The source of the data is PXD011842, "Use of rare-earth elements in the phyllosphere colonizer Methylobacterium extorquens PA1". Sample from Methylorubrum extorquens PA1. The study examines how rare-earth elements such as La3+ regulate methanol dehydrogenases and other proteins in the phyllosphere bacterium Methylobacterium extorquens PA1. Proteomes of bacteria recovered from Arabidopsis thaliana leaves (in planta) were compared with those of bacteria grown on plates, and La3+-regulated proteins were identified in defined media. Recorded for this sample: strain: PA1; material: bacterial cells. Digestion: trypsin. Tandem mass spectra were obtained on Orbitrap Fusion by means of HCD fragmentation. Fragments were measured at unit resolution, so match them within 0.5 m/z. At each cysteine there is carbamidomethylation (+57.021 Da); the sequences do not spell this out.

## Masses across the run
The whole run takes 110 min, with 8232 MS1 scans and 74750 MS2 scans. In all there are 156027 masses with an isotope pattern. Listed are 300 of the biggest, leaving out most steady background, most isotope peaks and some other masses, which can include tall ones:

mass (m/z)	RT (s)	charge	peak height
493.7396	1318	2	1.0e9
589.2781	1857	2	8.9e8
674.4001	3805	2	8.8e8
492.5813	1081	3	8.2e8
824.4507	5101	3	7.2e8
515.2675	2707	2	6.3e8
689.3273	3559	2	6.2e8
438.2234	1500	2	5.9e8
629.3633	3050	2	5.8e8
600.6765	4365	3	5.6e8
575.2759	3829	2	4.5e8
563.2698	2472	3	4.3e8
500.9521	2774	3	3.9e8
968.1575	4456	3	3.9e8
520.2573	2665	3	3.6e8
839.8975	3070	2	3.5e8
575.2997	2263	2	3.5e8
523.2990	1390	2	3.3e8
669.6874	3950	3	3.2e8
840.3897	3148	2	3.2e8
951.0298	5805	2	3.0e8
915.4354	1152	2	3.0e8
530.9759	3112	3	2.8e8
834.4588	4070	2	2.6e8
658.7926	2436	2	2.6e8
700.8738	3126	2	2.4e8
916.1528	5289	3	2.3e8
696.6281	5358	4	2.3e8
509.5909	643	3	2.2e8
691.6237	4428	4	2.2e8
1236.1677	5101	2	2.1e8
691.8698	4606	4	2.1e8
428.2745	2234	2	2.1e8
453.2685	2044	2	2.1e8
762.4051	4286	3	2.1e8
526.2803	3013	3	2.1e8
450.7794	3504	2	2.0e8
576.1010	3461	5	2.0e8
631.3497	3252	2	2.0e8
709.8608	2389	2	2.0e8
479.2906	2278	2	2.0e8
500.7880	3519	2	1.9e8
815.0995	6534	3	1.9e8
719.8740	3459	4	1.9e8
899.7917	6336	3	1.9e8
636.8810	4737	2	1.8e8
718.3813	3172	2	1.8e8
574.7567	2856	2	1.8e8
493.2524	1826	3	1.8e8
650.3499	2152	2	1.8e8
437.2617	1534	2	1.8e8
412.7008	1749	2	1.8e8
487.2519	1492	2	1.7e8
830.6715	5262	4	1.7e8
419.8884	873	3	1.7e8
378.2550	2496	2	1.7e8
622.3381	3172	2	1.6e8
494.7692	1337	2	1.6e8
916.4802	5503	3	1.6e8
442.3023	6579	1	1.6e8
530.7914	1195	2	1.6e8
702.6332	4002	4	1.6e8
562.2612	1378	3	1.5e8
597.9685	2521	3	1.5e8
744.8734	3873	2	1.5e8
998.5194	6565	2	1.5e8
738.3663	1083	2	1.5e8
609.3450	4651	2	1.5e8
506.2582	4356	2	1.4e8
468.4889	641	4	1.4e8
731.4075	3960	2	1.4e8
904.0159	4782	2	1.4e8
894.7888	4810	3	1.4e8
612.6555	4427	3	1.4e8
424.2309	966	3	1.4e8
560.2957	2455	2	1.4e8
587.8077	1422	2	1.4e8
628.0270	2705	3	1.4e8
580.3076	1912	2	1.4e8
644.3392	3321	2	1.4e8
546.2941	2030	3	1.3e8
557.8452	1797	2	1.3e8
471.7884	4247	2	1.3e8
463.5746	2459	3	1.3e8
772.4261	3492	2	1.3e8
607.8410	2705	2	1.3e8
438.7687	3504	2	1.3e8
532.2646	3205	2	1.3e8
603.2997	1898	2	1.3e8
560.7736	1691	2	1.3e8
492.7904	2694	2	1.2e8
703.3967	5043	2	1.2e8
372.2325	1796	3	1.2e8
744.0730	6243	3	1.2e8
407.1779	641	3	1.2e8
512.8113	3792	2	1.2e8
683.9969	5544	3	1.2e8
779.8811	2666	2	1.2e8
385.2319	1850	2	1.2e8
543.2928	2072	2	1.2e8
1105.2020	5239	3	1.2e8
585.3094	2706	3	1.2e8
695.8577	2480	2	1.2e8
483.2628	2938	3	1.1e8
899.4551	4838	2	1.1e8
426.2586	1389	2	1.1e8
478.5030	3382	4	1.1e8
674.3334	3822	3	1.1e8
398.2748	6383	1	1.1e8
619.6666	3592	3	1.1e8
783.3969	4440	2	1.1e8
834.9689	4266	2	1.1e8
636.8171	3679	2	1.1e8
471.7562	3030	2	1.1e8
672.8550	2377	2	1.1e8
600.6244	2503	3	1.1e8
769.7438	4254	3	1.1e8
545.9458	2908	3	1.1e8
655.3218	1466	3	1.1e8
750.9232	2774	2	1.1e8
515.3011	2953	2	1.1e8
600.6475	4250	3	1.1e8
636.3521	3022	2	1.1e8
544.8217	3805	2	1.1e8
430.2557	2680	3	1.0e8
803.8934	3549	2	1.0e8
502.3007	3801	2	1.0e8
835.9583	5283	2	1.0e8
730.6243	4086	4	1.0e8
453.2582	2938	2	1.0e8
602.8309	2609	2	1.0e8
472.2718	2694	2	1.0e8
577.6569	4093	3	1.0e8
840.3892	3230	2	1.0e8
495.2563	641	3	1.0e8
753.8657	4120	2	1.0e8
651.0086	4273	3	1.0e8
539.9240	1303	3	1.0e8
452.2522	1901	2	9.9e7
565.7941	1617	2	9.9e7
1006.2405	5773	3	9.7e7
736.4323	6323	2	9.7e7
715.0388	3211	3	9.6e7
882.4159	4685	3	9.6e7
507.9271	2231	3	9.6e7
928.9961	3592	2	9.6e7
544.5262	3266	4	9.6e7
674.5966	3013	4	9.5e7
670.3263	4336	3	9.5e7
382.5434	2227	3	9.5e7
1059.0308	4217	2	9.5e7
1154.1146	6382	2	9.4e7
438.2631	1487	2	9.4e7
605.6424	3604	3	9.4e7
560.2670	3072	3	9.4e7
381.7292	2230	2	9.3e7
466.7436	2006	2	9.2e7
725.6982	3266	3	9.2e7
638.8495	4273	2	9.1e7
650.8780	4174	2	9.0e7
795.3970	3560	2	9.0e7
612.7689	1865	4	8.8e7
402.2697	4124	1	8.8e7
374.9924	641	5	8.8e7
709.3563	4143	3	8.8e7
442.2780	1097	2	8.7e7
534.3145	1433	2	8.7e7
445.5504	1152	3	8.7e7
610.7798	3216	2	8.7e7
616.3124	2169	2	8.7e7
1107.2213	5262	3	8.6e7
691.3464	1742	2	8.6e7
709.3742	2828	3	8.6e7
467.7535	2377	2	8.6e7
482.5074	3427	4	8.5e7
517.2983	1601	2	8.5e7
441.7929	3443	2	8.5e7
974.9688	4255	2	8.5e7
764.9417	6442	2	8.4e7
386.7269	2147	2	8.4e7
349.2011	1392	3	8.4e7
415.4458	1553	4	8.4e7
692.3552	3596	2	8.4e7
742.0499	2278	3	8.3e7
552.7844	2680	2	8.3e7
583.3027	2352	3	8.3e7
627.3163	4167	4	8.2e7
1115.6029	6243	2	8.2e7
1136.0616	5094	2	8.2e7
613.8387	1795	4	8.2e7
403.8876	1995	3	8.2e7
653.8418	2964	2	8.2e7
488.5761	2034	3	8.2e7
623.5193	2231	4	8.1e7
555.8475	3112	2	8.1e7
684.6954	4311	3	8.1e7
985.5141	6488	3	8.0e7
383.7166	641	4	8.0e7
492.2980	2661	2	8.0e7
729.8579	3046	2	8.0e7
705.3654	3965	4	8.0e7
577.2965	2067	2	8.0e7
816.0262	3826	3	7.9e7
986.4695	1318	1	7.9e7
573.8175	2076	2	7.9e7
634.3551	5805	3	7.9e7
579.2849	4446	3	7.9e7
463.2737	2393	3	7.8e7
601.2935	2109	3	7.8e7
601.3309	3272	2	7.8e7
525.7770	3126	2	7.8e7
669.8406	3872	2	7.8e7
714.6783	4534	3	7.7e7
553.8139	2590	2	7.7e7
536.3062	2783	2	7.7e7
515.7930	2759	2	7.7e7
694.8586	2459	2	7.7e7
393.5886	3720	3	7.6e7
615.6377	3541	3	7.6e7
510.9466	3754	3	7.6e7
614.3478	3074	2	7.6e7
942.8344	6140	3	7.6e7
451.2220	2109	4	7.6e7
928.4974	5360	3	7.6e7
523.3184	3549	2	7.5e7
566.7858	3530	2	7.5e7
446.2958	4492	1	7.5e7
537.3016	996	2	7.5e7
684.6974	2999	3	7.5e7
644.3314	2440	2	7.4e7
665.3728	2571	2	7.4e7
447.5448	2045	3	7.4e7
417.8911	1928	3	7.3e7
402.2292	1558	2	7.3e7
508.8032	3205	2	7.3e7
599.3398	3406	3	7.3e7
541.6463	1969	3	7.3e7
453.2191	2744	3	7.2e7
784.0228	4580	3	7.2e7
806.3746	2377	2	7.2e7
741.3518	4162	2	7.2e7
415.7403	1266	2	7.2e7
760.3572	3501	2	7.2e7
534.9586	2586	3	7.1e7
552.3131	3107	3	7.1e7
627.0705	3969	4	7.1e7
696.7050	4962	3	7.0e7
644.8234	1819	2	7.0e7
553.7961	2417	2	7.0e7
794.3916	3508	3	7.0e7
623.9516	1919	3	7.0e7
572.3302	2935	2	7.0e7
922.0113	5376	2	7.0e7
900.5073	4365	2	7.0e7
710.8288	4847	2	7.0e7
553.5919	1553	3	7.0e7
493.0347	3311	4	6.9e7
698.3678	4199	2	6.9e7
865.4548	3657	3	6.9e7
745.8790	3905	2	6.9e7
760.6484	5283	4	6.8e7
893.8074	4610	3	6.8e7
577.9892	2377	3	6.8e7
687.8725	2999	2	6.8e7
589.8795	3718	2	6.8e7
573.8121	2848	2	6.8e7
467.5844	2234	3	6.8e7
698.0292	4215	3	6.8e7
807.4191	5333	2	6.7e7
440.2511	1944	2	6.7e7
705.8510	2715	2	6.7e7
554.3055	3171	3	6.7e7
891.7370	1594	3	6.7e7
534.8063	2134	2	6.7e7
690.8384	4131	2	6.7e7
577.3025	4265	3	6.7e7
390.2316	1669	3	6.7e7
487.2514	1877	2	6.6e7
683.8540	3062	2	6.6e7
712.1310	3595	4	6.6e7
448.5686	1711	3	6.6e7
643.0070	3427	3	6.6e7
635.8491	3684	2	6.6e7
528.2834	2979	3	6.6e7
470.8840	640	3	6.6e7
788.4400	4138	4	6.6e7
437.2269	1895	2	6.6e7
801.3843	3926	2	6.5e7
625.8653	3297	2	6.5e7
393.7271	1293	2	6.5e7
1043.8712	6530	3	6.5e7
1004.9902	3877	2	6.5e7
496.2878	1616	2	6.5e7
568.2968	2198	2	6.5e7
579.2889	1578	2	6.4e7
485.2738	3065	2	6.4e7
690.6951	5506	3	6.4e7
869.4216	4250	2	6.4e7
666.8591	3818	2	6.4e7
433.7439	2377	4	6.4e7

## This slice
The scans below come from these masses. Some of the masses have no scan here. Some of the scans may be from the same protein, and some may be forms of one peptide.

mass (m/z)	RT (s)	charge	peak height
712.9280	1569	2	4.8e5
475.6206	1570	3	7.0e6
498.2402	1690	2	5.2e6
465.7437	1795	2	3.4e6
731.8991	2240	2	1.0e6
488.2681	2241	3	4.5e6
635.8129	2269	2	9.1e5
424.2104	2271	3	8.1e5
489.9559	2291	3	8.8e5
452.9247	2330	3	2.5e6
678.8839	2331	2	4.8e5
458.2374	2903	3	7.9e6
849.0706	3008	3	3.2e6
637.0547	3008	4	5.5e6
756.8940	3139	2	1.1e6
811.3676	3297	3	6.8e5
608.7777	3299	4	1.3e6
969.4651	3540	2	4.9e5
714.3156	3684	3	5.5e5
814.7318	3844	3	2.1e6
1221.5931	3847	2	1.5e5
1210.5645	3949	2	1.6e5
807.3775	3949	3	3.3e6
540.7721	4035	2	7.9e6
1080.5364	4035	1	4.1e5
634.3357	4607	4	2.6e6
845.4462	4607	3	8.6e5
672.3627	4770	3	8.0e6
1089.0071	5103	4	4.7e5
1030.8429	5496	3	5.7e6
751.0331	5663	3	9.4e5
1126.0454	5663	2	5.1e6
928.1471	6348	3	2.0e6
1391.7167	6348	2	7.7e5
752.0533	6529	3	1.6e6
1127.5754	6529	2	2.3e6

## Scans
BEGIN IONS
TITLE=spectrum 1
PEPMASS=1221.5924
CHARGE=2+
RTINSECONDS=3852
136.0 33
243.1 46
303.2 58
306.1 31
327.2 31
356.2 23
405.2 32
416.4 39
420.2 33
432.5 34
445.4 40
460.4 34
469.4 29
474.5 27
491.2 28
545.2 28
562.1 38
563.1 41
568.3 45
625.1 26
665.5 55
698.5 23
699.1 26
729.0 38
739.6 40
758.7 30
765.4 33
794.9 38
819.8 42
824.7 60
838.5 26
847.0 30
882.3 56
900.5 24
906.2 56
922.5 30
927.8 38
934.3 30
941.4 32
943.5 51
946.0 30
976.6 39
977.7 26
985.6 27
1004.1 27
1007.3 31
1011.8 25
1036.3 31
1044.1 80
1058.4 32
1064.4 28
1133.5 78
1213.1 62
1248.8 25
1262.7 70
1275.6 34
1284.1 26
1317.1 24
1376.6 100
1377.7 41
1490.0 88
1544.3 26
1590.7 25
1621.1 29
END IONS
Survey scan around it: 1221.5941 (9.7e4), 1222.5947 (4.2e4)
Annotation:
303.2  y(2) +RK
416.4  y(3) +L
545.2  y(4) +E
1133.5  y(10)
1262.7  y(11) +E
1376.6  y(12) +N
1590.7  y(14) +TL
1044.1  y(18) 2+
243.1  b(3) +GQG
356.2  b(4) +I
491.2  a(5)
136.0  immonium Y
1377.7  y(12) isotope
Ranking:
* GQGIYAYVTLNEGEEGTDELRK (prob. 90%)
Protein: Acetyl-coenzyme A synthetase (acsA, A9W5V0, Methylorubrum extorquens)

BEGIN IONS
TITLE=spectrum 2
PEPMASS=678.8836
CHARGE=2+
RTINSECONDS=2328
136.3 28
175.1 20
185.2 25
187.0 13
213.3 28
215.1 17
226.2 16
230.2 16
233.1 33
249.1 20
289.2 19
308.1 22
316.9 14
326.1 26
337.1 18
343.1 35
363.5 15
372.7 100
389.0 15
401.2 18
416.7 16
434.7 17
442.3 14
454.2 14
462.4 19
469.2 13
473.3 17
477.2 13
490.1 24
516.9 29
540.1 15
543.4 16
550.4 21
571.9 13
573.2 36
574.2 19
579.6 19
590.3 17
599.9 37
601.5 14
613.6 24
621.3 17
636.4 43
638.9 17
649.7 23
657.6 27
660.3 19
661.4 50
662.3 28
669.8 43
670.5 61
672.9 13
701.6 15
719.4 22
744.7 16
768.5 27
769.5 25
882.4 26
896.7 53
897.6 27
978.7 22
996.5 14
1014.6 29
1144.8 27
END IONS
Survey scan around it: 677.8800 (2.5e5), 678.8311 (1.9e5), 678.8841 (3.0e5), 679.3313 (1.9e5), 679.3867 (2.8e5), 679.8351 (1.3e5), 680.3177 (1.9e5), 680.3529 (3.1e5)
Annotation:
175.1  y(1) +R
289.2  y(3) +GG
744.7  y(7)
372.7  y(7) 2+
1144.8  y(11)
573.2  y(11) 2+
213.3  b(2) +LV
613.6  b(6)
185.2  a(2)
669.8  parent-H2O 2+
Ranking:
* LVITADEGLRGGR (prob. 95%)
Protein: Acetyl-coenzyme A synthetase (acsA, A9W5V0, Methylorubrum extorquens)

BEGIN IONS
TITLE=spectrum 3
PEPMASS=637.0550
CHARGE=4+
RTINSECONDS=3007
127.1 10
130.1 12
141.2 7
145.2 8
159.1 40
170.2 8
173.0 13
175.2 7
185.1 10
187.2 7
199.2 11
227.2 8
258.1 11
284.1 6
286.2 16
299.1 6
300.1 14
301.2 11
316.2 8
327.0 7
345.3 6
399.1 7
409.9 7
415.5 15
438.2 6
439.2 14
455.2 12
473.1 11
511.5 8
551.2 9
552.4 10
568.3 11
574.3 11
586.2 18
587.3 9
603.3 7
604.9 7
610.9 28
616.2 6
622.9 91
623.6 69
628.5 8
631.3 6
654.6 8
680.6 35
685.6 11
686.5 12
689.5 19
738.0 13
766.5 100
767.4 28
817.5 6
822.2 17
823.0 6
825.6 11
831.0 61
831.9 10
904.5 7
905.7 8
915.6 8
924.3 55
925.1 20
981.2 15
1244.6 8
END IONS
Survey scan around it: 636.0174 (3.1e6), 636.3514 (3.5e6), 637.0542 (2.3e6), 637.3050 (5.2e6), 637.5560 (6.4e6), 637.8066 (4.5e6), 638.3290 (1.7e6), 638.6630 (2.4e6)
Annotation:
175.2  y(1) +R
439.2  y(3) +TY
552.4  y(4) +I
689.5  y(5) +H
345.3  y(5) 2+
817.5  y(6) +K
904.5  y(7) +S
574.3  y(9) 2+ +NE
622.9  y(10) 2+ +P
680.6  y(11) 2+ +D
738.0  y(12) 2+ +D
766.5  y(13) 2+ +G
511.5  y(13) 3+
831.0  y(14) 2+ +E
924.3  y(15) 2+ +W
173.0  b(2) +GD
473.1  b(5) +QTA
586.2  b(6) +I
284.1  b(3)-NH3
455.2  b(5)-H2O
568.3  b(6)-H2O
145.2  a(2)
159.1  immonium W
Ranking:
* GDQTAIIWEGDDPNESKHITYR (prob. 99%)
Protein: Acetyl-coenzyme A synthetase (acsA, A9W5V0, Methylorubrum extorquens)

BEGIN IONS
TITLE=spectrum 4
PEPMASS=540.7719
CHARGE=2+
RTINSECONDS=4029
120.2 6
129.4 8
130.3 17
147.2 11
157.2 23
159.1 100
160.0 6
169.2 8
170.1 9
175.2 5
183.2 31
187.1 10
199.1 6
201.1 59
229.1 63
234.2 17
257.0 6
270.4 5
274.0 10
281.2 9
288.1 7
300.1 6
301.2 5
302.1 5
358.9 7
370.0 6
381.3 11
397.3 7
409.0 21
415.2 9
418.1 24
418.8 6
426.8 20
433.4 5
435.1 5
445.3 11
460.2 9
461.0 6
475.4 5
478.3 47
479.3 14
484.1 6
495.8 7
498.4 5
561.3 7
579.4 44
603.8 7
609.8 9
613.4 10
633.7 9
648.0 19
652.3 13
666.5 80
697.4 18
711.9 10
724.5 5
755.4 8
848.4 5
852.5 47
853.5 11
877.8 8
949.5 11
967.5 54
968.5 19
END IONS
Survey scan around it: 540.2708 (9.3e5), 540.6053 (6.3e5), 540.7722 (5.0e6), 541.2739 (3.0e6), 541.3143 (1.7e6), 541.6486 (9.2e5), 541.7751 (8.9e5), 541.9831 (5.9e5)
Annotation:
147.2  y(1) +K
234.2  y(2) +S
381.3  y(3) +F
478.3  y(4) +P
579.4  y(5) +T
666.5  y(6) +S
852.5  y(7) +W
426.8  y(7) 2+
967.5  y(8) +D
229.1  b(2) +ID
415.2  b(3) +W
561.3  y(5)-H2O
949.5  y(8)-H2O
397.3  b(3)-H2O
201.1  a(2)
120.2  immonium F
159.1  immonium W
479.3  y(4) isotope
853.5  y(7) isotope
968.5  y(8) isotope
Ranking:
* IDWSTPFSK (prob. 99%)
Protein: Acetyl-coenzyme A synthetase (acsA, A9W5V0, Methylorubrum extorquens)

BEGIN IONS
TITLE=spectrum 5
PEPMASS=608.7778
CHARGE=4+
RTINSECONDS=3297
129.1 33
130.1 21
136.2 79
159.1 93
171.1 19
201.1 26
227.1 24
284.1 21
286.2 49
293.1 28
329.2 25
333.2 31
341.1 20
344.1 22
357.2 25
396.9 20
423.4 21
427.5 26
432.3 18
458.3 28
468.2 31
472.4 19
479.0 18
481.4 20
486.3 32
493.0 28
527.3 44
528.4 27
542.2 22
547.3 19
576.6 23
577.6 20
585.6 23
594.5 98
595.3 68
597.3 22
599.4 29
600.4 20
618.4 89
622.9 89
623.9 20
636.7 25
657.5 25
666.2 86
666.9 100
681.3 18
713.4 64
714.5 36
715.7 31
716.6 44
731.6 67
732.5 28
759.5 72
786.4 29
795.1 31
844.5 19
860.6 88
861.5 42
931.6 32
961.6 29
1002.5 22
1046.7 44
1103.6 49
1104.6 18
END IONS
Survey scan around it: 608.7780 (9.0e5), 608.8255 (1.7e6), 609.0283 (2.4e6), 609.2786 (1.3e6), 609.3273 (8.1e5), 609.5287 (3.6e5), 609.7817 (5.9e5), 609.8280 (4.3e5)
Annotation:
341.1  y(3) +HGK
171.1  y(3) 2+
527.3  y(5) +GE
713.4  y(6) +W
961.6  y(8) +TF
481.4  y(8) 2+
594.5  y(10) 2+ +PE
396.9  y(10) 3+
622.9  y(11) 2+ +G
666.2  y(12) 2+ +S
759.5  y(14) 2+ +SV
795.1  y(15) 2+ +A
844.5  b(6)
458.3  b(7) 2+ +A
1002.5  b(8) +S
1046.7  b(18) 2+
129.1  y(1)-H2O
657.5  y(12)-H2O 2+
860.6  y(7) or b(15) 2+
136.2  immonium Y
159.1  immonium W
714.5  y(6) isotope
Ranking:
* YKEMYEASVSGPETFWGEHGK (prob. 98%)
Protein: Acetyl-coenzyme A synthetase (acsA, A9W5V0, Methylorubrum extorquens)

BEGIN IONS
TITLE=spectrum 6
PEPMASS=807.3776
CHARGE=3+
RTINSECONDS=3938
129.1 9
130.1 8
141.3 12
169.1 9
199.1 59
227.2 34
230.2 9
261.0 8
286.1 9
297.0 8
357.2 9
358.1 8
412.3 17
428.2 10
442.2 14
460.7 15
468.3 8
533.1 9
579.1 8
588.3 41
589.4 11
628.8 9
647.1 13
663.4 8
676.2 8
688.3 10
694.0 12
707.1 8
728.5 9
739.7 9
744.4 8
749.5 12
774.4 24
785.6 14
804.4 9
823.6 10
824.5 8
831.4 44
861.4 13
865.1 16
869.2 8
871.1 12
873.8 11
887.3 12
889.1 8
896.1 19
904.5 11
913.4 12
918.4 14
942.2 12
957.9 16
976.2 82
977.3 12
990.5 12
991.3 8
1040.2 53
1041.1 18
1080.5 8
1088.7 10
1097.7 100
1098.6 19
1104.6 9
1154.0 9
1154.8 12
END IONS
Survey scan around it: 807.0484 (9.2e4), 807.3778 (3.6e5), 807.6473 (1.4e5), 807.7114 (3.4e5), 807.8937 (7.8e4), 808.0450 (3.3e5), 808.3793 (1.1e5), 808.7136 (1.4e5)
Annotation:
588.3  y(5)
774.4  y(6) +W
861.4  y(7) +S
1104.6  y(9) +KD
831.4  y(14) 2+
896.1  y(15) 2+ +E
1040.2  y(18) 2+ +GAC
1097.7  y(19) 2+ +D
1154.0  y(20) 2+ +L
227.2  b(2) +IL
913.4  b(9)-NH3
199.1  a(2)
976.2  y(16) 2+ or y(8)
589.4  y(5) isotope
Ranking:
* ILDGACEGNLCIKDSWPGQMR (prob. 99%)
Protein: Acetyl-coenzyme A synthetase (acsA, A9W5V0, Methylorubrum extorquens)

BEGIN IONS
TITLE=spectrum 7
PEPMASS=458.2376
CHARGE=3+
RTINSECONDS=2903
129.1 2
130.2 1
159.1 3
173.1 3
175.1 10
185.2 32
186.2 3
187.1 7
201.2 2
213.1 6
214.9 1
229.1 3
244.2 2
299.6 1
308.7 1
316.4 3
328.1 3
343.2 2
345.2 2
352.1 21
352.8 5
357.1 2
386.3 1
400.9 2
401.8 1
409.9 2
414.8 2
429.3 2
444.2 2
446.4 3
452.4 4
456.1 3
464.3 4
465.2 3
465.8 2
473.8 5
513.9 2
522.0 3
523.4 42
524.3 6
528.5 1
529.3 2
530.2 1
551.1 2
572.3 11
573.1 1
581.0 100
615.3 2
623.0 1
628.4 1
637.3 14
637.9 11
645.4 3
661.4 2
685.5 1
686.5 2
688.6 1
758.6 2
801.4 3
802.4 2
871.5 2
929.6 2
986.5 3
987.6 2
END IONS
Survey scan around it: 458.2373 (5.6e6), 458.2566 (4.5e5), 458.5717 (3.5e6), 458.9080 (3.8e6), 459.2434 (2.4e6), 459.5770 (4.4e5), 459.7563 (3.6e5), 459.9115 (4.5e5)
Annotation:
175.1  y(1) +R
352.1  y(5) 2+
409.9  y(6) 2+ +D
473.8  y(7) 2+ +Q
523.4  y(8) 2+ +V
581.0  y(9) 2+ +D
637.3  y(10) 2+ +I
213.1  b(2) +VI
328.1  b(3) +D
464.3  b(8) 2+
615.3  y(4)-NH3
185.2  a(2)
159.1  immonium W
Ranking:
* VIDVQDAWRDR (prob. 99%)
Protein: Acetyl-coenzyme A synthetase (acsA, A9W5V0, Methylorubrum extorquens)

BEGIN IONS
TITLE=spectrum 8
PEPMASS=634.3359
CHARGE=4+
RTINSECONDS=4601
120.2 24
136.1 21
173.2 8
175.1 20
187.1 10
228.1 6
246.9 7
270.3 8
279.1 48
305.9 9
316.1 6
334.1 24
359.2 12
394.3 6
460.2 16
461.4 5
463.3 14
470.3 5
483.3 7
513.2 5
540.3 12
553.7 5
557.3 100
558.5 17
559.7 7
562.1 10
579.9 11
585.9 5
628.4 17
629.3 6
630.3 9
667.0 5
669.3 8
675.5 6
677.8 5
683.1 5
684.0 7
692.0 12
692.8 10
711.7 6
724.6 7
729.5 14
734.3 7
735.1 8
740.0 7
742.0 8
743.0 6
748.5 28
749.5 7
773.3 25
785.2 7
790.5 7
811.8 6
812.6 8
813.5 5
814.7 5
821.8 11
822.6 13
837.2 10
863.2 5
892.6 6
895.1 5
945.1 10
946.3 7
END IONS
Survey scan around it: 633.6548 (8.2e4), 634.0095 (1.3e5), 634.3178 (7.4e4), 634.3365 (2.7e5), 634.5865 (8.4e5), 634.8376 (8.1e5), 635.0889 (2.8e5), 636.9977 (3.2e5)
Annotation:
175.1  y(1) +R
359.2  y(3) +AI
460.2  y(4) +T
557.3  y(5) +P
279.1  y(5) 2+
628.4  y(6) +A
729.5  y(7) +T
892.6  y(8) +Y
334.1  b(2) +FW
463.3  b(3) +E
562.1  b(4) +V
692.0  b(11) 2+
748.5  b(12) 2+ +I
821.8  b(13) 2+ +F
540.3  y(5)-NH3
316.1  b(2)-H2O
945.1  b(15)-H2O 2+
270.3  y(2)-H2O or y(5)-H2O 2+
120.2  immonium F
136.1  immonium Y
461.4  y(4) isotope
558.5  y(5) isotope
629.3  y(6) isotope
Ranking:
* FWEVIDKHNVNIFYTAPTAIR (prob. 99%)
Protein: Acetyl-coenzyme A synthetase (acsA, A9W5V0, Methylorubrum extorquens)

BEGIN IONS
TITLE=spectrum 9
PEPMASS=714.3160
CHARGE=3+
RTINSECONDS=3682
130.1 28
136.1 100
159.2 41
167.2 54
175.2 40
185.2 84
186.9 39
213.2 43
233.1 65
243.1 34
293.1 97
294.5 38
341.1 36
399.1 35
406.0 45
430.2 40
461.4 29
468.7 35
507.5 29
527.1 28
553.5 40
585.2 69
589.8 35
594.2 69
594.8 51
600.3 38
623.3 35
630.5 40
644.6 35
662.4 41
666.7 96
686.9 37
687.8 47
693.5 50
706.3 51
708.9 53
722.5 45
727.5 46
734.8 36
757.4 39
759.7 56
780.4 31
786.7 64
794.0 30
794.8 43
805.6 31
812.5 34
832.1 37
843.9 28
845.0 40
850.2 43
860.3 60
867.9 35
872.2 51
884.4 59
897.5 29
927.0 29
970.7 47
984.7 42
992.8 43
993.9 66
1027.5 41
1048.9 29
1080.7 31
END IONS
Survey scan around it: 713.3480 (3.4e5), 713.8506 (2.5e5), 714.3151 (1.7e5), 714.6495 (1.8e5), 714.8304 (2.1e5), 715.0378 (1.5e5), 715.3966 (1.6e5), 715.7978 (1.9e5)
Relative to scan 5, this peptide measures about 291.16 Da lighter. The peaks in common include scan 5's y(3), y(5), y(10) 2+, y(14) 2+ and y(15) 2+.
Annotation:
341.1  y(3) +HGK
527.1  y(5) +GE
860.3  y(7) +FW
594.2  y(10) 2+ +PET
666.7  y(12) 2+ +SG
759.7  y(14) 2+ +SV
794.8  y(15) 2+ +A
897.5  b(8)
130.1  y(1)-NH3
233.1  a(2)
136.1  immonium Y
159.2  immonium W
Ranking:
* EMYEASVSGPETFWGEHGK (prob. 90%)
Protein: Acetyl-coenzyme A synthetase (acsA, A9W5V0, Methylorubrum extorquens)

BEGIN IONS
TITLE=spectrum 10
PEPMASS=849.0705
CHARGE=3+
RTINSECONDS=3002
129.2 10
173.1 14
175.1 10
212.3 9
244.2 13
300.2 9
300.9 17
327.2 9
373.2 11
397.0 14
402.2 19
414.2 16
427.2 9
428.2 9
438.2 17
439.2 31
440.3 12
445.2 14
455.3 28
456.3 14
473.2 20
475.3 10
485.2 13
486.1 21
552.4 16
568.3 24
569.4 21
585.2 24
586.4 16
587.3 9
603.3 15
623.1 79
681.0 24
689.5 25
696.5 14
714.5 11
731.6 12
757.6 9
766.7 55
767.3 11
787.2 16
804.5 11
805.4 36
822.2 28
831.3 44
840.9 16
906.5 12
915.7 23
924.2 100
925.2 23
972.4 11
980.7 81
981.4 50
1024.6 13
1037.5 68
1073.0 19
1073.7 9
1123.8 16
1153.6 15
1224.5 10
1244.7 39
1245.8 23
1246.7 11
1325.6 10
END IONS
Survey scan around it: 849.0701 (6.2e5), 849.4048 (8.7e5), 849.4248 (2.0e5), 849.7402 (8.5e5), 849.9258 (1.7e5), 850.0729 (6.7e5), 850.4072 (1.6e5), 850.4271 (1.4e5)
The same neutral mass as scan 3, at another charge and at about the same time. The peaks in common include scan 3's y(1), y(3), y(4), y(5), y(10) 2+, y(13) 2+, y(14) 2+ and y(15) 2+.
Annotation:
175.1  y(1) +R
439.2  y(3) +TY
552.4  y(4) +I
689.5  y(5) +H
623.1  y(10) 2+
766.7  y(13) 2+ +GDD
831.3  y(14) 2+ +E
924.2  y(15) 2+ +W
980.7  y(16) 2+ +I
1073.0  y(18) 2+ +AI
173.1  b(2) +GD
402.2  b(4) +QT
473.2  b(5) +A
455.3  b(5)-H2O
568.3  b(6)-H2O
445.2  a(5)
1244.7  y(10) or y(21) 2+
440.3  y(3) isotope
Ranking:
* GDQTAIIWEGDDPNESKHITYR (prob. 99%)
Protein: Acetyl-coenzyme A synthetase (acsA, A9W5V0, Methylorubrum extorquens)

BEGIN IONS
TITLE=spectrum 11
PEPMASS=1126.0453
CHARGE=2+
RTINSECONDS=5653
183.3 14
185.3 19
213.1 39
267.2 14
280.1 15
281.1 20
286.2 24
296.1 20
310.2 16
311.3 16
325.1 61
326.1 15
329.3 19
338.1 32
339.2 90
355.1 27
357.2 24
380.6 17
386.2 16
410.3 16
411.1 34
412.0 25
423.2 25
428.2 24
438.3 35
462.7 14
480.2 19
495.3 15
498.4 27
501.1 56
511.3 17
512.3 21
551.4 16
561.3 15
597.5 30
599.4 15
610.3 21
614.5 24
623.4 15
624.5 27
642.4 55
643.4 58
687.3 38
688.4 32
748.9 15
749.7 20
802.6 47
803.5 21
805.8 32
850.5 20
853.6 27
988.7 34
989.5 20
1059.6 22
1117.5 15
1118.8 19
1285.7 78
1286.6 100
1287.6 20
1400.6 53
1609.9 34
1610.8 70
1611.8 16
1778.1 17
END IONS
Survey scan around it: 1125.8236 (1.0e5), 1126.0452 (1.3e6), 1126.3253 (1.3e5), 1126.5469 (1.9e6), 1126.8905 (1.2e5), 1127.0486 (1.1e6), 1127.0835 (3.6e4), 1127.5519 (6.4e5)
Annotation:
338.1  y(2) +YR
501.1  y(3) +Y
687.3  y(4) +W
802.6  y(5) +D
988.7  y(6) +W
1059.6  y(7) +A
1285.7  y(9) +PE
643.4  y(9) 2+
1609.9  y(12) +PIN
805.8  y(12) 2+
213.1  b(2) +VL
357.2  b(4) +GS
642.4  b(7) +VGE
339.2  b(4)-H2O
438.3  b(5)-H2O
495.3  b(6)-H2O
624.5  b(7)-H2O
185.3  a(2)
329.3  a(4)
428.2  a(5)
614.5  a(7)
803.5  y(5) isotope
989.5  y(6) isotope
Ranking:
* VLGSVGEPINPEAWDWYYR (prob. 99%)
Protein: Acetyl-coenzyme A synthetase (acsA, A9W5V0, Methylorubrum extorquens)

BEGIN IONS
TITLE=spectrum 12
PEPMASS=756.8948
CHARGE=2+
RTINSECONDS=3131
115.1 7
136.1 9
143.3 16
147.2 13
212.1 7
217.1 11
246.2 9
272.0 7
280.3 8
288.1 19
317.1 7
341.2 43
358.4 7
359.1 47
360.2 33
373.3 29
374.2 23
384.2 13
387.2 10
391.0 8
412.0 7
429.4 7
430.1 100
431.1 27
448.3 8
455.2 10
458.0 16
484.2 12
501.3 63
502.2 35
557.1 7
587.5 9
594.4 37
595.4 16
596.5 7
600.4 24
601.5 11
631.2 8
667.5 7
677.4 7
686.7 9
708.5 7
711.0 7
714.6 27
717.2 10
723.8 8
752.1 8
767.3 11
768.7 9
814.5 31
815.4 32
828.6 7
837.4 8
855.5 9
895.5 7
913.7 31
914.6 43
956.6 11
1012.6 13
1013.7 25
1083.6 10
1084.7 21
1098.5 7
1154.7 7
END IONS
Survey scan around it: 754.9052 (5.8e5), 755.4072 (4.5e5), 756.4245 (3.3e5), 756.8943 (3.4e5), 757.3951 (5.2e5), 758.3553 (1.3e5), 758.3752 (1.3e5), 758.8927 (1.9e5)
Annotation:
147.2  y(1) +K
246.2  y(2) +V
594.4  y(5) +PHN
814.5  y(7) +GY
913.7  y(8) +V
1012.6  y(9) +V
1083.6  y(10) +A
1154.7  y(11) +A
143.3  b(1) +(+43.01)-V
359.1  b(3) +SE
430.1  b(4) +A
501.3  b(5) +A
600.4  b(6) +V
895.5  y(8)-H2O
212.1  b(2)-H2O
341.2  b(3)-H2O
115.1  a(1)
136.1  immonium Y
431.1  b(4) isotope
595.4  y(5) isotope
601.5  b(6) isotope
Ranking:
* (+43.01)-VSEAAVVGYPHNVK (prob. 90%)
Protein: Acetyl-coenzyme A synthetase (acsA, A9W5V0, Methylorubrum extorquens)

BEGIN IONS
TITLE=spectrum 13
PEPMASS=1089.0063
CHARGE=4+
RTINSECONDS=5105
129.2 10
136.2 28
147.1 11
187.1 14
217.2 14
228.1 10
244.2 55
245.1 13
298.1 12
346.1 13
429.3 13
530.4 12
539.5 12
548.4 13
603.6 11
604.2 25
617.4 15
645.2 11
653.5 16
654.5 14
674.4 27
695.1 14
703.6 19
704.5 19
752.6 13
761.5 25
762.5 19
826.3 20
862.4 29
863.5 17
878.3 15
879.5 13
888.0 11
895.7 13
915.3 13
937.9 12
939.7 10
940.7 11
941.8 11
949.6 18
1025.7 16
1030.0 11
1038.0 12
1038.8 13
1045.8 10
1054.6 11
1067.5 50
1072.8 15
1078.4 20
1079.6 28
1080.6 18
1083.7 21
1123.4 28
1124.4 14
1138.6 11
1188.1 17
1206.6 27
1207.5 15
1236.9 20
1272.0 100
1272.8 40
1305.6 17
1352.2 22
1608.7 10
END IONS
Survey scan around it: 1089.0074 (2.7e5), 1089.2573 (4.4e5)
Annotation:
147.1  y(1) +K
244.2  y(2) +P
429.3  y(4) +GQ
530.4  y(5) +T
617.4  y(6) +S
674.4  y(7) +G
862.4  y(9) +TS
1025.7  y(10) +Y
1138.6  y(11) +L
1038.0  y(19) 2+
1123.4  y(21) 2+ +AV
1188.1  y(22) 2+ +E
1272.0  y(24) 2+ +PA
878.3  b(7)
949.6  b(8) +A
1206.6  b(10) +EQ
1305.6  b(11) +V
653.5  b(11) 2+
1054.6  b(18) 2+
129.2  y(1)-H2O
187.1  a(2)
761.5  y(8) or b(13) 2+
136.2  immonium Y
863.5  y(9) isotope
1207.5  b(10) isotope
Ranking:
* DVYYHEAAEQVTDECPAEAVEAEHPLFILYTSGSTGQPK via the M+1 peak (prob. 99%)
Protein: Acetyl-coenzyme A synthetase (acsA, A9W5V0, Methylorubrum extorquens)

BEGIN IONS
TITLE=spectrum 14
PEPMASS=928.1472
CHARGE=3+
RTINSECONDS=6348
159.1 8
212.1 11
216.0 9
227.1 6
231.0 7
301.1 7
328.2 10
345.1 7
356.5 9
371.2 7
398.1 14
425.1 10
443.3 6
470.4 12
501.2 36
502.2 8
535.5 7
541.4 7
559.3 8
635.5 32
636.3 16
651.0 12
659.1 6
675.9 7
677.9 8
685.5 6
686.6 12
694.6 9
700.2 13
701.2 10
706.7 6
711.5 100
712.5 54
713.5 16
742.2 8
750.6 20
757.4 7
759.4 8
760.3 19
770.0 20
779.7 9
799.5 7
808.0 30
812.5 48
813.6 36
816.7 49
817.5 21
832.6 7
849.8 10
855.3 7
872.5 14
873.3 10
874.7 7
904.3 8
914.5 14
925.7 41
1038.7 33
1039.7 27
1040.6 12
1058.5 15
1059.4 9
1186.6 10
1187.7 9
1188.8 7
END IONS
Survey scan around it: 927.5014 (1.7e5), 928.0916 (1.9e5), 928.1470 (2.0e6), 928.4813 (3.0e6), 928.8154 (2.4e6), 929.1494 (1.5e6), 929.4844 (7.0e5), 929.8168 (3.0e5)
Annotation:
501.2  y(5)
711.5  y(7) +PL
356.5  y(7) 2+
812.5  y(8) +T
925.7  y(9) +I
1038.7  y(10) +L
371.2  b(3) +CPI
470.4  b(4) +V
872.5  b(7) +DTW
1058.5  b(8) +W
1186.6  b(9) +Q
759.4  b(12) 2+ +TET
816.7  b(14) 2+ +GG
750.6  b(12)-H2O 2+
159.1  immonium W
502.2  y(5) isotope
712.5  y(7) isotope
1039.7  y(10) isotope
1059.4  b(8) isotope
1187.7  b(9) isotope
Ranking:
* CPIVDTWWQTETGGILITPLPGATR (prob. 90%)
Protein: Acetyl-coenzyme A synthetase (acsA, A9W5V0, Methylorubrum extorquens)

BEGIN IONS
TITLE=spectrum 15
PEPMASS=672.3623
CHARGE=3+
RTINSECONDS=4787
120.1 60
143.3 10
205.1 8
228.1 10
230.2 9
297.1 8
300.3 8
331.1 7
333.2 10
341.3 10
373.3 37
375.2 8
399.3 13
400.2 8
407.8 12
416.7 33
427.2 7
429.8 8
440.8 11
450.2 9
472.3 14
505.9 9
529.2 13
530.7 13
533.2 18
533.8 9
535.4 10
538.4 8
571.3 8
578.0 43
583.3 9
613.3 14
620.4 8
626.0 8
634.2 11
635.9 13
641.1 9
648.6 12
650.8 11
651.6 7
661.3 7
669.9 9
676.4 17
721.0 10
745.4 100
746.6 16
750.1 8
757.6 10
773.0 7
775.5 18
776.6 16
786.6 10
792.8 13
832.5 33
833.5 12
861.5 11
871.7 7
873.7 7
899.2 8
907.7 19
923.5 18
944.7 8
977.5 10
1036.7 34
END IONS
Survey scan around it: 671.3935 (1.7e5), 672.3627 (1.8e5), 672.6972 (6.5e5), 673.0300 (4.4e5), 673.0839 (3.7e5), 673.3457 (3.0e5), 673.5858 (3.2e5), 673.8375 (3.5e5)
Annotation:
333.2  y(3) +ASR
533.2  y(5) +SL
745.4  y(7) +PD
373.3  y(7) 2+
832.5  y(8) +S
416.7  y(8) 2+
923.5  y(18) 2+
676.4  b(7)
775.5  b(8) +V
635.9  b(13) 2+
757.6  b(8)-H2O
143.3  a(2)
535.4  a(6)
648.6  y(6) or a(7)
1036.7  b(11) or y(10)
120.1  immonium F
746.6  y(7) isotope
833.5  y(8) isotope
Ranking:
* LGAIHAIVFGGFSPDSLASR (prob. 90%)
Protein: Acetyl-coenzyme A synthetase (acsA, A9W5V0, Methylorubrum extorquens)

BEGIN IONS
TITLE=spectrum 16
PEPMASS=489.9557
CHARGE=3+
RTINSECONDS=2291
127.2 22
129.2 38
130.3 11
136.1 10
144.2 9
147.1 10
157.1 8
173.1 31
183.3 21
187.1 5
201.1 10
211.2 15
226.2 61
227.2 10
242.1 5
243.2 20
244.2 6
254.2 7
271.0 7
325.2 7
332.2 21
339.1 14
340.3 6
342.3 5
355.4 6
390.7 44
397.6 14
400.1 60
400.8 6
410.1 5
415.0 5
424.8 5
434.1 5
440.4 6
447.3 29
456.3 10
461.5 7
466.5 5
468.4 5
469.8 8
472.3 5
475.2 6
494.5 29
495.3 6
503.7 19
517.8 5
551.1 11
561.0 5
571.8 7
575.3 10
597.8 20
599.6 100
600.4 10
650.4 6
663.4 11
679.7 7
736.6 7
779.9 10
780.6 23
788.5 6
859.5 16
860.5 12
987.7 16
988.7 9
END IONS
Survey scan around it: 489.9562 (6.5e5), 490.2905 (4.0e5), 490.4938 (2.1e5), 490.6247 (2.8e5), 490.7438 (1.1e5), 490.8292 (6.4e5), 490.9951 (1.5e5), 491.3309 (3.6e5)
Annotation:
147.1  y(1) +K
575.3  y(5)
788.5  y(7) +NV
859.5  y(8) +A
987.7  y(9) +K
494.5  y(9) 2+
551.1  y(10) 2+ +L
599.6  y(11) 2+ +P
400.1  y(11) 3+
271.0  b(2) +K(+43.01)V
136.1  b(2) 2+
397.6  b(7) 2+
447.3  b(8) 2+ +V
129.2  y(1)-H2O
242.1  y(2)-H2O
254.2  b(2)-NH3
144.2  a(1)
243.2  a(2) or y(2)-NH3
988.7  y(9) isotope
Ranking:
* K(+43.01)VPLKANVDEAIK (prob. 70%)
* (+43.01)-KVPLKANVDEAIK (prob. 15%)
The doubt is over which residue is modified.
Protein: Acetyl-coenzyme A synthetase (acsA, A9W5V0, Methylorubrum extorquens)

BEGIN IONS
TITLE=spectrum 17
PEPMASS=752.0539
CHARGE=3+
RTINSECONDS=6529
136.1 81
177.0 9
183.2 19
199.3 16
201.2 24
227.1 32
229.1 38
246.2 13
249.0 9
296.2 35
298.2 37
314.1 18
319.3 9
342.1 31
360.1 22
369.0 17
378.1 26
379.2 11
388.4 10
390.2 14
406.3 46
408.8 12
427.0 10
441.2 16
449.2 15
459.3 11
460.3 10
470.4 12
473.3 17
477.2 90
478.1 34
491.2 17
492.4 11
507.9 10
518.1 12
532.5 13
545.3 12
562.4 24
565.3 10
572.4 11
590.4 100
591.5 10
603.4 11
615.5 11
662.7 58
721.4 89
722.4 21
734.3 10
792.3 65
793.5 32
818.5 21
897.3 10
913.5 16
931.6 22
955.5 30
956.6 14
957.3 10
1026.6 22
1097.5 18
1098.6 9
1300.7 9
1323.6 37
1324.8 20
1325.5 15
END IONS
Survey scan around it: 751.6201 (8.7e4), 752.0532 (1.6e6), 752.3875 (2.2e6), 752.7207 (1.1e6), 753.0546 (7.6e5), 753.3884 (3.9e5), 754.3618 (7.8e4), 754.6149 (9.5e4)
Annotation:
246.2  y(2) +AR
406.3  y(3) +C
477.2  y(4) +A
721.4  y(6) +ML
792.3  y(7) +A
955.5  y(8) +Y
1026.6  y(9) +A
1097.5  y(10) +A
1323.6  y(12) +PE
662.7  y(12) 2+
201.2  b(2) +VT
314.1  b(3) +L
818.5  b(7)
931.6  b(8) +I
183.2  b(2)-H2O
913.5  b(8)-H2O
562.4  a(5)
459.3  b(4)-H2O or y(4)-H2O
572.4  b(5)-H2O or y(5)-H2O
590.4  y(5) or b(5)
136.1  immonium Y
478.1  y(4) isotope
722.4  y(6) isotope
793.5  y(7) isotope
956.6  y(8) isotope
1098.6  y(10) isotope
1324.8  y(12) isotope
Ranking:
* VTLYLPMIPEAAYAMLACAR (prob. 99%)
Protein: Acetyl-coenzyme A synthetase (acsA, A9W5V0, Methylorubrum extorquens)

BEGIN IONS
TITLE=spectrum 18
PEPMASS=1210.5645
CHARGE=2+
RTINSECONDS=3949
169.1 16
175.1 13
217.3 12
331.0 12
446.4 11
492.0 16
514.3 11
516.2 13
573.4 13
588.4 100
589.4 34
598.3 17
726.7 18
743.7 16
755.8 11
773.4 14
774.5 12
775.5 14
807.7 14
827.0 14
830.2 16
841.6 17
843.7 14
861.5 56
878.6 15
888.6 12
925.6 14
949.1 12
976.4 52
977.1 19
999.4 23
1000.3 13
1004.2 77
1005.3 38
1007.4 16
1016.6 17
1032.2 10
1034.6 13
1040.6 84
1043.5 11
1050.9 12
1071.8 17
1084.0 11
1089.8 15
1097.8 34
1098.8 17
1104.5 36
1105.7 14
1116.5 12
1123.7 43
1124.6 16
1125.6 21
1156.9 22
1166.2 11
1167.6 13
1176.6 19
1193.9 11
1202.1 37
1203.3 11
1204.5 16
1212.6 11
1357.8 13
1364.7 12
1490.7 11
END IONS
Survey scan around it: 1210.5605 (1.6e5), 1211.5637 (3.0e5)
Same neutral mass as scan 6, in a different charge state and at about the same time. The peaks in common include that scan's y(5), y(7), y(9) and y(19) 2+.
Annotation:
175.1  y(1) +R
588.4  y(5)
861.5  y(7) +SW
976.4  y(8) +D
1104.5  y(9) +K
1490.7  y(12) +LCI
1097.8  y(19) 2+
1043.5  b(10)
1123.7  b(20) 2+
589.4  y(5) isotope
1105.7  y(9) isotope
Ranking:
* ILDGACEGNLCIKDSWPGQMR (prob. 99%)
Protein: Acetyl-coenzyme A synthetase (acsA, A9W5V0, Methylorubrum extorquens)

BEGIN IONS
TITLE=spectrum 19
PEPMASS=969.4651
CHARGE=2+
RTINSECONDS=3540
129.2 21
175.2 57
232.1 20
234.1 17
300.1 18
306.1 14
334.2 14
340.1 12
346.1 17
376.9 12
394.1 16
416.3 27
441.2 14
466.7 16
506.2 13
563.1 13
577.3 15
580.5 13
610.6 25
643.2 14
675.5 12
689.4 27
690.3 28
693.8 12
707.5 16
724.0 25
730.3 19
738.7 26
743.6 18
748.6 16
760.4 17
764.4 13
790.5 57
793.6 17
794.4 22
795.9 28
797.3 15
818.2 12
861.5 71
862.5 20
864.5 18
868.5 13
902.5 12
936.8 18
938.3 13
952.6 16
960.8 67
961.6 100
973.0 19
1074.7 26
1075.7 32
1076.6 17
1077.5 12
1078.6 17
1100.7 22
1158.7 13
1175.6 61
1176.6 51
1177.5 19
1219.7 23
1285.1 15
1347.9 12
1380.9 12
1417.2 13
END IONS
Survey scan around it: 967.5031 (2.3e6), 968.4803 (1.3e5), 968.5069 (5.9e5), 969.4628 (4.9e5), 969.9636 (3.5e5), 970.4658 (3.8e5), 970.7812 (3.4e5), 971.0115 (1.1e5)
Annotation:
175.2  y(1) +R
563.1  y(4) +CID
790.5  y(6) +LN
861.5  y(7) +A
1074.7  y(9) +NV
1175.6  y(10) +T
738.7  y(13) 2+ +DGK
334.2  b(2) +WF
864.5  b(7)
1158.7  y(10)-NH3
306.1  a(2)
960.8  parent-H2O 2+
862.5  y(7) isotope
1176.6  y(10) isotope
Ranking:
* WFEDGKTNVALNCIDR (prob. 99%)
Protein: Acetyl-coenzyme A synthetase (acsA, A9W5V0, Methylorubrum extorquens)

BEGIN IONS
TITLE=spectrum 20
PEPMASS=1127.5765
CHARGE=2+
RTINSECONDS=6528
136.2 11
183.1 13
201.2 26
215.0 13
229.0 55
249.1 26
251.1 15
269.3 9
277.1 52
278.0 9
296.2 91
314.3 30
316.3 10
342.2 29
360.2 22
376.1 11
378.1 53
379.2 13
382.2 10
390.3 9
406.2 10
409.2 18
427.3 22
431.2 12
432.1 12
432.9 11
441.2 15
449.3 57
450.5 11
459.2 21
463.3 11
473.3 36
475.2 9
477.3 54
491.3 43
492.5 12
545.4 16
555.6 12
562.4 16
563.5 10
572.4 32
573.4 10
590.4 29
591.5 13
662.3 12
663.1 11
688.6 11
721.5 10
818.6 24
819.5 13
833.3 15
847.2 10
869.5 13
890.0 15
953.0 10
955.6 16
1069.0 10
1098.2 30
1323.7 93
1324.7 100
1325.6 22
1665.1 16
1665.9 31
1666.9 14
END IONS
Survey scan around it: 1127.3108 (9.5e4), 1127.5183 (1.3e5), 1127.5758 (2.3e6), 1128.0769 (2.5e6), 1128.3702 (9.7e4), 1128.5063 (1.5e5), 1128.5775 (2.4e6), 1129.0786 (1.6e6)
Same neutral mass as scan 17, in a different charge state and at about the same time. The peaks in common include that scan's b(2), b(3), b(7), y(3), y(6), y(8), y(12) and y(12) 2+.
Annotation:
406.2  y(3) +CAR
721.5  y(6) +MLA
955.6  y(8) +YA
1323.7  y(12)
662.3  y(12) 2+
201.2  b(2) +VT
314.3  b(3) +L
818.6  b(7)
183.1  b(2)-H2O
296.2  b(3)-H2O
449.3  a(4)
562.4  a(5)
459.2  y(4)-H2O or b(4)-H2O
477.3  y(4) or b(4)
572.4  y(5)-H2O or b(5)-H2O
590.4  y(5) or b(5)
136.2  immonium Y
819.5  b(7) isotope
Ranking:
* VTLYLPMIPEAAYAMLACAR (prob. 99%)
Protein: Acetyl-coenzyme A synthetase (acsA, A9W5V0, Methylorubrum extorquens)

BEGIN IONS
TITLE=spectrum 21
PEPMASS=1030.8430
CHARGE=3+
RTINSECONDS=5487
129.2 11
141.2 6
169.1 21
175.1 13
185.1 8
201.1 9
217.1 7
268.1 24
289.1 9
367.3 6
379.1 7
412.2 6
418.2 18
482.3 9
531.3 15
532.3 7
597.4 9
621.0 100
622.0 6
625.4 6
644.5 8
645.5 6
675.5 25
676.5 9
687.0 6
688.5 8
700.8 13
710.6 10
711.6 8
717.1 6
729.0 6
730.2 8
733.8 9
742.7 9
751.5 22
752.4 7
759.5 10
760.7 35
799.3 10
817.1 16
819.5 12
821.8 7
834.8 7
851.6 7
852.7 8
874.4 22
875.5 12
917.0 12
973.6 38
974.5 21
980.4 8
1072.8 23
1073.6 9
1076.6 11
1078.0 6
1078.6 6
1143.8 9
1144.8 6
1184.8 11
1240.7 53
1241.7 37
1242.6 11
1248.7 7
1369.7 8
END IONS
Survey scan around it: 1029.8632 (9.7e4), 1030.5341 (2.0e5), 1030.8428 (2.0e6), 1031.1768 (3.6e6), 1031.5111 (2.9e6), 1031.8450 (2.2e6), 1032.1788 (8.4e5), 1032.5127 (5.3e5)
Annotation:
175.1  y(1) +R
289.1  y(2) +N
418.2  y(3) +E
531.3  y(4) +I
644.5  y(5) +L
759.5  y(6) +D
874.4  y(7) +D
973.6  y(8) +V
1072.8  y(9) +V
1143.8  y(10) +A
1240.7  y(11) +P
621.0  y(11) 2+
1369.7  y(12) +E
819.5  b(7)
482.3  b(9) 2+ +GS
1076.6  b(10) +L
1248.7  b(12) +GD
675.5  b(13) 2+ +T
817.1  b(16)-H2O 2+
917.0  b(18)-H2O 2+
760.7  b(15)-H2O 2+ or b(15)-NH3 2+
532.3  y(4) isotope
875.5  y(7) isotope
1073.6  y(9) isotope
1144.8  y(10) isotope
1241.7  y(11) isotope
Ranking:
* KIAEDDFGSLGDTSTLAEPAVVDDLIENR (prob. 99%)
Protein: Acetyl-coenzyme A synthetase (acsA, A9W5V0, Methylorubrum extorquens)

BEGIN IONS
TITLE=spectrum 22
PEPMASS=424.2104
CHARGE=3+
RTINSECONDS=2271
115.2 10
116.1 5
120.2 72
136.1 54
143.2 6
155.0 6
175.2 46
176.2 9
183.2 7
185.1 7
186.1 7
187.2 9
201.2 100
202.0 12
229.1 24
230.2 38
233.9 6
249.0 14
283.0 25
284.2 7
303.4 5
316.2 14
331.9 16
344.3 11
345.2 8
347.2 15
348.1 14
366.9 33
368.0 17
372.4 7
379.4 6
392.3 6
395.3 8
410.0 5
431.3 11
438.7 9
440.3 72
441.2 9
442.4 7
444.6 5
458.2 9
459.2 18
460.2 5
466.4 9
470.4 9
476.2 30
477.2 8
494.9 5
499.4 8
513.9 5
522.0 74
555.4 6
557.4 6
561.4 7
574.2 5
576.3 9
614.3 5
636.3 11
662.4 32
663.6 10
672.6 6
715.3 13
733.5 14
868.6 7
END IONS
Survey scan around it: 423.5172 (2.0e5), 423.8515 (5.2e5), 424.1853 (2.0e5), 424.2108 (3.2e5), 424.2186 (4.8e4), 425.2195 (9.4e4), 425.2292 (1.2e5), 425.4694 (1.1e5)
Annotation:
175.2  y(1) +R
459.2  y(4) +GAR
230.2  y(4) 2+
574.2  y(5) +D
316.2  y(6) 2+ +G
366.9  y(7) 2+ +T
440.3  y(8) 2+ +F
522.0  y(9) 2+ +Y
229.1  b(2) +DL
115.2  b(2) 2+
392.3  b(3) +Y
715.3  y(7)-NH3
431.3  y(8)-H2O 2+
201.2  a(2)
120.2  immonium F
136.1  immonium Y
460.2  y(4) isotope
Ranking:
* DLYFTGDGARR (prob. 99%)
Protein: Acetyl-coenzyme A synthetase (acsA, A9W5V0, Methylorubrum extorquens)

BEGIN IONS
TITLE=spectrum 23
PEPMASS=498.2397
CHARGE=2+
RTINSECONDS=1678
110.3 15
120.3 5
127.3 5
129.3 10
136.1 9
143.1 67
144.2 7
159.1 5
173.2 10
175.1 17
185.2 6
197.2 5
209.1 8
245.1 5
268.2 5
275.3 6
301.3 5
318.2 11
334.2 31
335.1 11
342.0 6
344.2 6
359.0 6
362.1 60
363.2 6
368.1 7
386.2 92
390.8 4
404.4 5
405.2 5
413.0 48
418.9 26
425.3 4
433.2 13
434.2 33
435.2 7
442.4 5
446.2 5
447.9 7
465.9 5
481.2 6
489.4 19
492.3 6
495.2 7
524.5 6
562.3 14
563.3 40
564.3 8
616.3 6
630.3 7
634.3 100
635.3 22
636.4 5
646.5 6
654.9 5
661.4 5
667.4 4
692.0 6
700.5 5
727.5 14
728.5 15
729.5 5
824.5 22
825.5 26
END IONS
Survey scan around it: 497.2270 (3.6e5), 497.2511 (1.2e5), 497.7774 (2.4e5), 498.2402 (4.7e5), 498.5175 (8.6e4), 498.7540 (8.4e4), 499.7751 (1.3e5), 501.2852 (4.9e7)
Annotation:
175.1  y(1) +R
434.2  y(3) +VC
563.3  y(4) +E
634.3  y(5) +A
386.2  y(6) 2+ +H
362.1  b(3) +(-17.03)-QLH
433.2  b(4) +A
562.3  b(5) +E
661.4  b(6) +V
616.3  y(5)-H2O
344.2  b(3)-H2O
197.2  a(2)
334.2  a(3)
405.2  a(4)
489.4  parent-H2O 2+
110.3  immonium H
363.2  b(3) isotope
435.2  y(3) isotope
564.3  y(4) isotope
635.3  y(5) isotope
Ranking:
* (-17.03)-QLHAEVCR (prob. 99%)
Protein: Acetyl-coenzyme A synthetase (acsA, A9W5V0, Methylorubrum extorquens)

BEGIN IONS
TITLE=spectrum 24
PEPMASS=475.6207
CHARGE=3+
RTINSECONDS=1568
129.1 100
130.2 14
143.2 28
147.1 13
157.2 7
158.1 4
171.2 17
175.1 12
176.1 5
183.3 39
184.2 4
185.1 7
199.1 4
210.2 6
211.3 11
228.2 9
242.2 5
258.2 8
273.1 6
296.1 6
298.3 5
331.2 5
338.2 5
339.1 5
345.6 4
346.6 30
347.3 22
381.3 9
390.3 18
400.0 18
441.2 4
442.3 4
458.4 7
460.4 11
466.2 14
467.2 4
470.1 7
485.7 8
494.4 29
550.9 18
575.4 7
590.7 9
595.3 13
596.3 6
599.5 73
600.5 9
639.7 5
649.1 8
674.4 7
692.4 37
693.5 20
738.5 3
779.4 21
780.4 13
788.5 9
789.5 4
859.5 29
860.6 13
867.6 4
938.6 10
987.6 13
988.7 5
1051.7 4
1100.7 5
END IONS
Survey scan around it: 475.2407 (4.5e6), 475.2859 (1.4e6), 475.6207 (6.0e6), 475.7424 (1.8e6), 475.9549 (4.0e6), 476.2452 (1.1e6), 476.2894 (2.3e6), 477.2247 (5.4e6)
Annotation:
147.1  y(1) +K
331.2  y(3) +AI
460.4  y(4) +E
575.4  y(5) +D
674.4  y(6) +V
788.5  y(7) +N
859.5  y(8) +A
987.6  y(9) +K
494.4  y(9) 2+
1100.7  y(10) +L
550.9  y(10) 2+
599.5  y(11) 2+ +P
400.0  y(11) 3+
649.1  y(12) 2+ +V
228.2  b(2) +KV
129.1  y(1)-H2O
242.2  y(2)-H2O
210.2  b(2)-H2O
211.3  b(2)-NH3
789.5  y(7) isotope
860.6  y(8) isotope
988.7  y(9) isotope
Ranking:
* KVPLKANVDEAIK (prob. 99%)
Protein: Acetyl-coenzyme A synthetase (acsA, A9W5V0, Methylorubrum extorquens)

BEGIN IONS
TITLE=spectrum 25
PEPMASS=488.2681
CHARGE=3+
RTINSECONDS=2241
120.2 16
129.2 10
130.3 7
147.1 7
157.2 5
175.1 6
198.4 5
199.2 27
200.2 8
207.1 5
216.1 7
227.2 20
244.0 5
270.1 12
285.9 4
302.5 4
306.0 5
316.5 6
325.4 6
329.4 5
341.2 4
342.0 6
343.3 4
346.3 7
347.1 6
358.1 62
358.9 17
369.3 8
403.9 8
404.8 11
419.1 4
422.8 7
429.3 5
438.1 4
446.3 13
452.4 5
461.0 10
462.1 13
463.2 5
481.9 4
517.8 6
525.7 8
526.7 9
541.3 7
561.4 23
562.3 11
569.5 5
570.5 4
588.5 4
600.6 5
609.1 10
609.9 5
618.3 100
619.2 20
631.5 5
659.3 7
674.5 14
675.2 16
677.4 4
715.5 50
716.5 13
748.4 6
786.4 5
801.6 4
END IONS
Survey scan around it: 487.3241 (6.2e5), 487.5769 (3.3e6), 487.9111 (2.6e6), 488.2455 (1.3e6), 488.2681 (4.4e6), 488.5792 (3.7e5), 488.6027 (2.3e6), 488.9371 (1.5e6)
Annotation:
147.1  y(1) +K
446.3  y(4) +VSI
618.3  y(6) +GD
715.5  y(7) +P
358.1  y(7) 2+
786.4  y(8) +A
677.4  b(6)
748.4  b(7) +A
129.2  y(1)-H2O
561.4  y(5) or y(11) 2+
120.2  immonium F
619.2  y(6) isotope
716.5  y(7) isotope
Ranking:
* VKNTSFAPGDVSIK (prob. 99%)
Protein: Acetyl-coenzyme A synthetase (acsA, A9W5V0, Methylorubrum extorquens)

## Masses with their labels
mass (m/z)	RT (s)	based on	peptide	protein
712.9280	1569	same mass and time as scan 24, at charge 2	KVPLKANVDEAIK	acsA
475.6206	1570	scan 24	KVPLKANVDEAIK	acsA
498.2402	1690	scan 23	(-17.03)-QLHAEVCR	acsA
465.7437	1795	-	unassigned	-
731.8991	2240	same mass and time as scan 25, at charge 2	VKNTSFAPGDVSIK	acsA
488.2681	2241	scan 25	VKNTSFAPGDVSIK	acsA
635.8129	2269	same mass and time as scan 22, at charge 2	DLYFTGDGARR	acsA
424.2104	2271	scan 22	DLYFTGDGARR	acsA
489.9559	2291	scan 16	K(+43.01)VPLKANVDEAIK (site uncertain)	acsA
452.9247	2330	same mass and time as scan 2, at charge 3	LVITADEGLRGGR	acsA
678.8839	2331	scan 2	LVITADEGLRGGR	acsA
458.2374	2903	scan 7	VIDVQDAWRDR	acsA
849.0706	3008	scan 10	GDQTAIIWEGDDPNESKHITYR	acsA
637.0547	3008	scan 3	GDQTAIIWEGDDPNESKHITYR	acsA
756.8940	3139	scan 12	(+43.01)-VSEAAVVGYPHNVK	acsA
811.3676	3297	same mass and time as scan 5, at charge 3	YKEMYEASVSGPETFWGEHGK	acsA
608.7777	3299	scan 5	YKEMYEASVSGPETFWGEHGK	acsA
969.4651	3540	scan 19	WFEDGKTNVALNCIDR	acsA
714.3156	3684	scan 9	EMYEASVSGPETFWGEHGK	acsA
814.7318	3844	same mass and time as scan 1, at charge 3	GQGIYAYVTLNEGEEGTDELRK	acsA
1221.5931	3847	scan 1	GQGIYAYVTLNEGEEGTDELRK	acsA
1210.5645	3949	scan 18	ILDGACEGNLCIKDSWPGQMR	acsA
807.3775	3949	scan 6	ILDGACEGNLCIKDSWPGQMR	acsA
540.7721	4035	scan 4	IDWSTPFSK	acsA
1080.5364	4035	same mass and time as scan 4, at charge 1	IDWSTPFSK	acsA
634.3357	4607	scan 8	FWEVIDKHNVNIFYTAPTAIR	acsA
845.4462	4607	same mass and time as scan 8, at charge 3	FWEVIDKHNVNIFYTAPTAIR	acsA
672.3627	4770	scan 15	LGAIHAIVFGGFSPDSLASR	acsA
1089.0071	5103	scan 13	DVYYHEAAEQVTDECPAEAVEAEHPLFILYTSGSTGQPK via the M+1 peak	acsA
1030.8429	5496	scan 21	KIAEDDFGSLGDTSTLAEPAVVDDLIENR	acsA
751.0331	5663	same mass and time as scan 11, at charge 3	VLGSVGEPINPEAWDWYYR	acsA
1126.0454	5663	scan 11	VLGSVGEPINPEAWDWYYR	acsA
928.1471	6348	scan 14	CPIVDTWWQTETGGILITPLPGATR	acsA
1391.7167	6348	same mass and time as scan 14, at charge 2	CPIVDTWWQTETGGILITPLPGATR	acsA
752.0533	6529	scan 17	VTLYLPMIPEAAYAMLACAR	acsA
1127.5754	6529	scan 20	VTLYLPMIPEAAYAMLACAR	acsA

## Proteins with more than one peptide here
- Scans 1, 2, 3, 4, 5, 6, 7, 8, 9, 10, 11, 12, 13, 14, 15, 16, 17, 18, 19, 20, 21, 22, 23, 24 and 25: 21 peptides of Acetyl-coenzyme A synthetase (acsA, A9W5V0, Methylorubrum extorquens). These scans cover residues 5-15, 23-43, 45-83, 89-118, 134-173, 181-206, 233-271, 341-361, 381-399, 406-430, 454-474, 493-503, 541-576 and 616-644 of its 649 residues.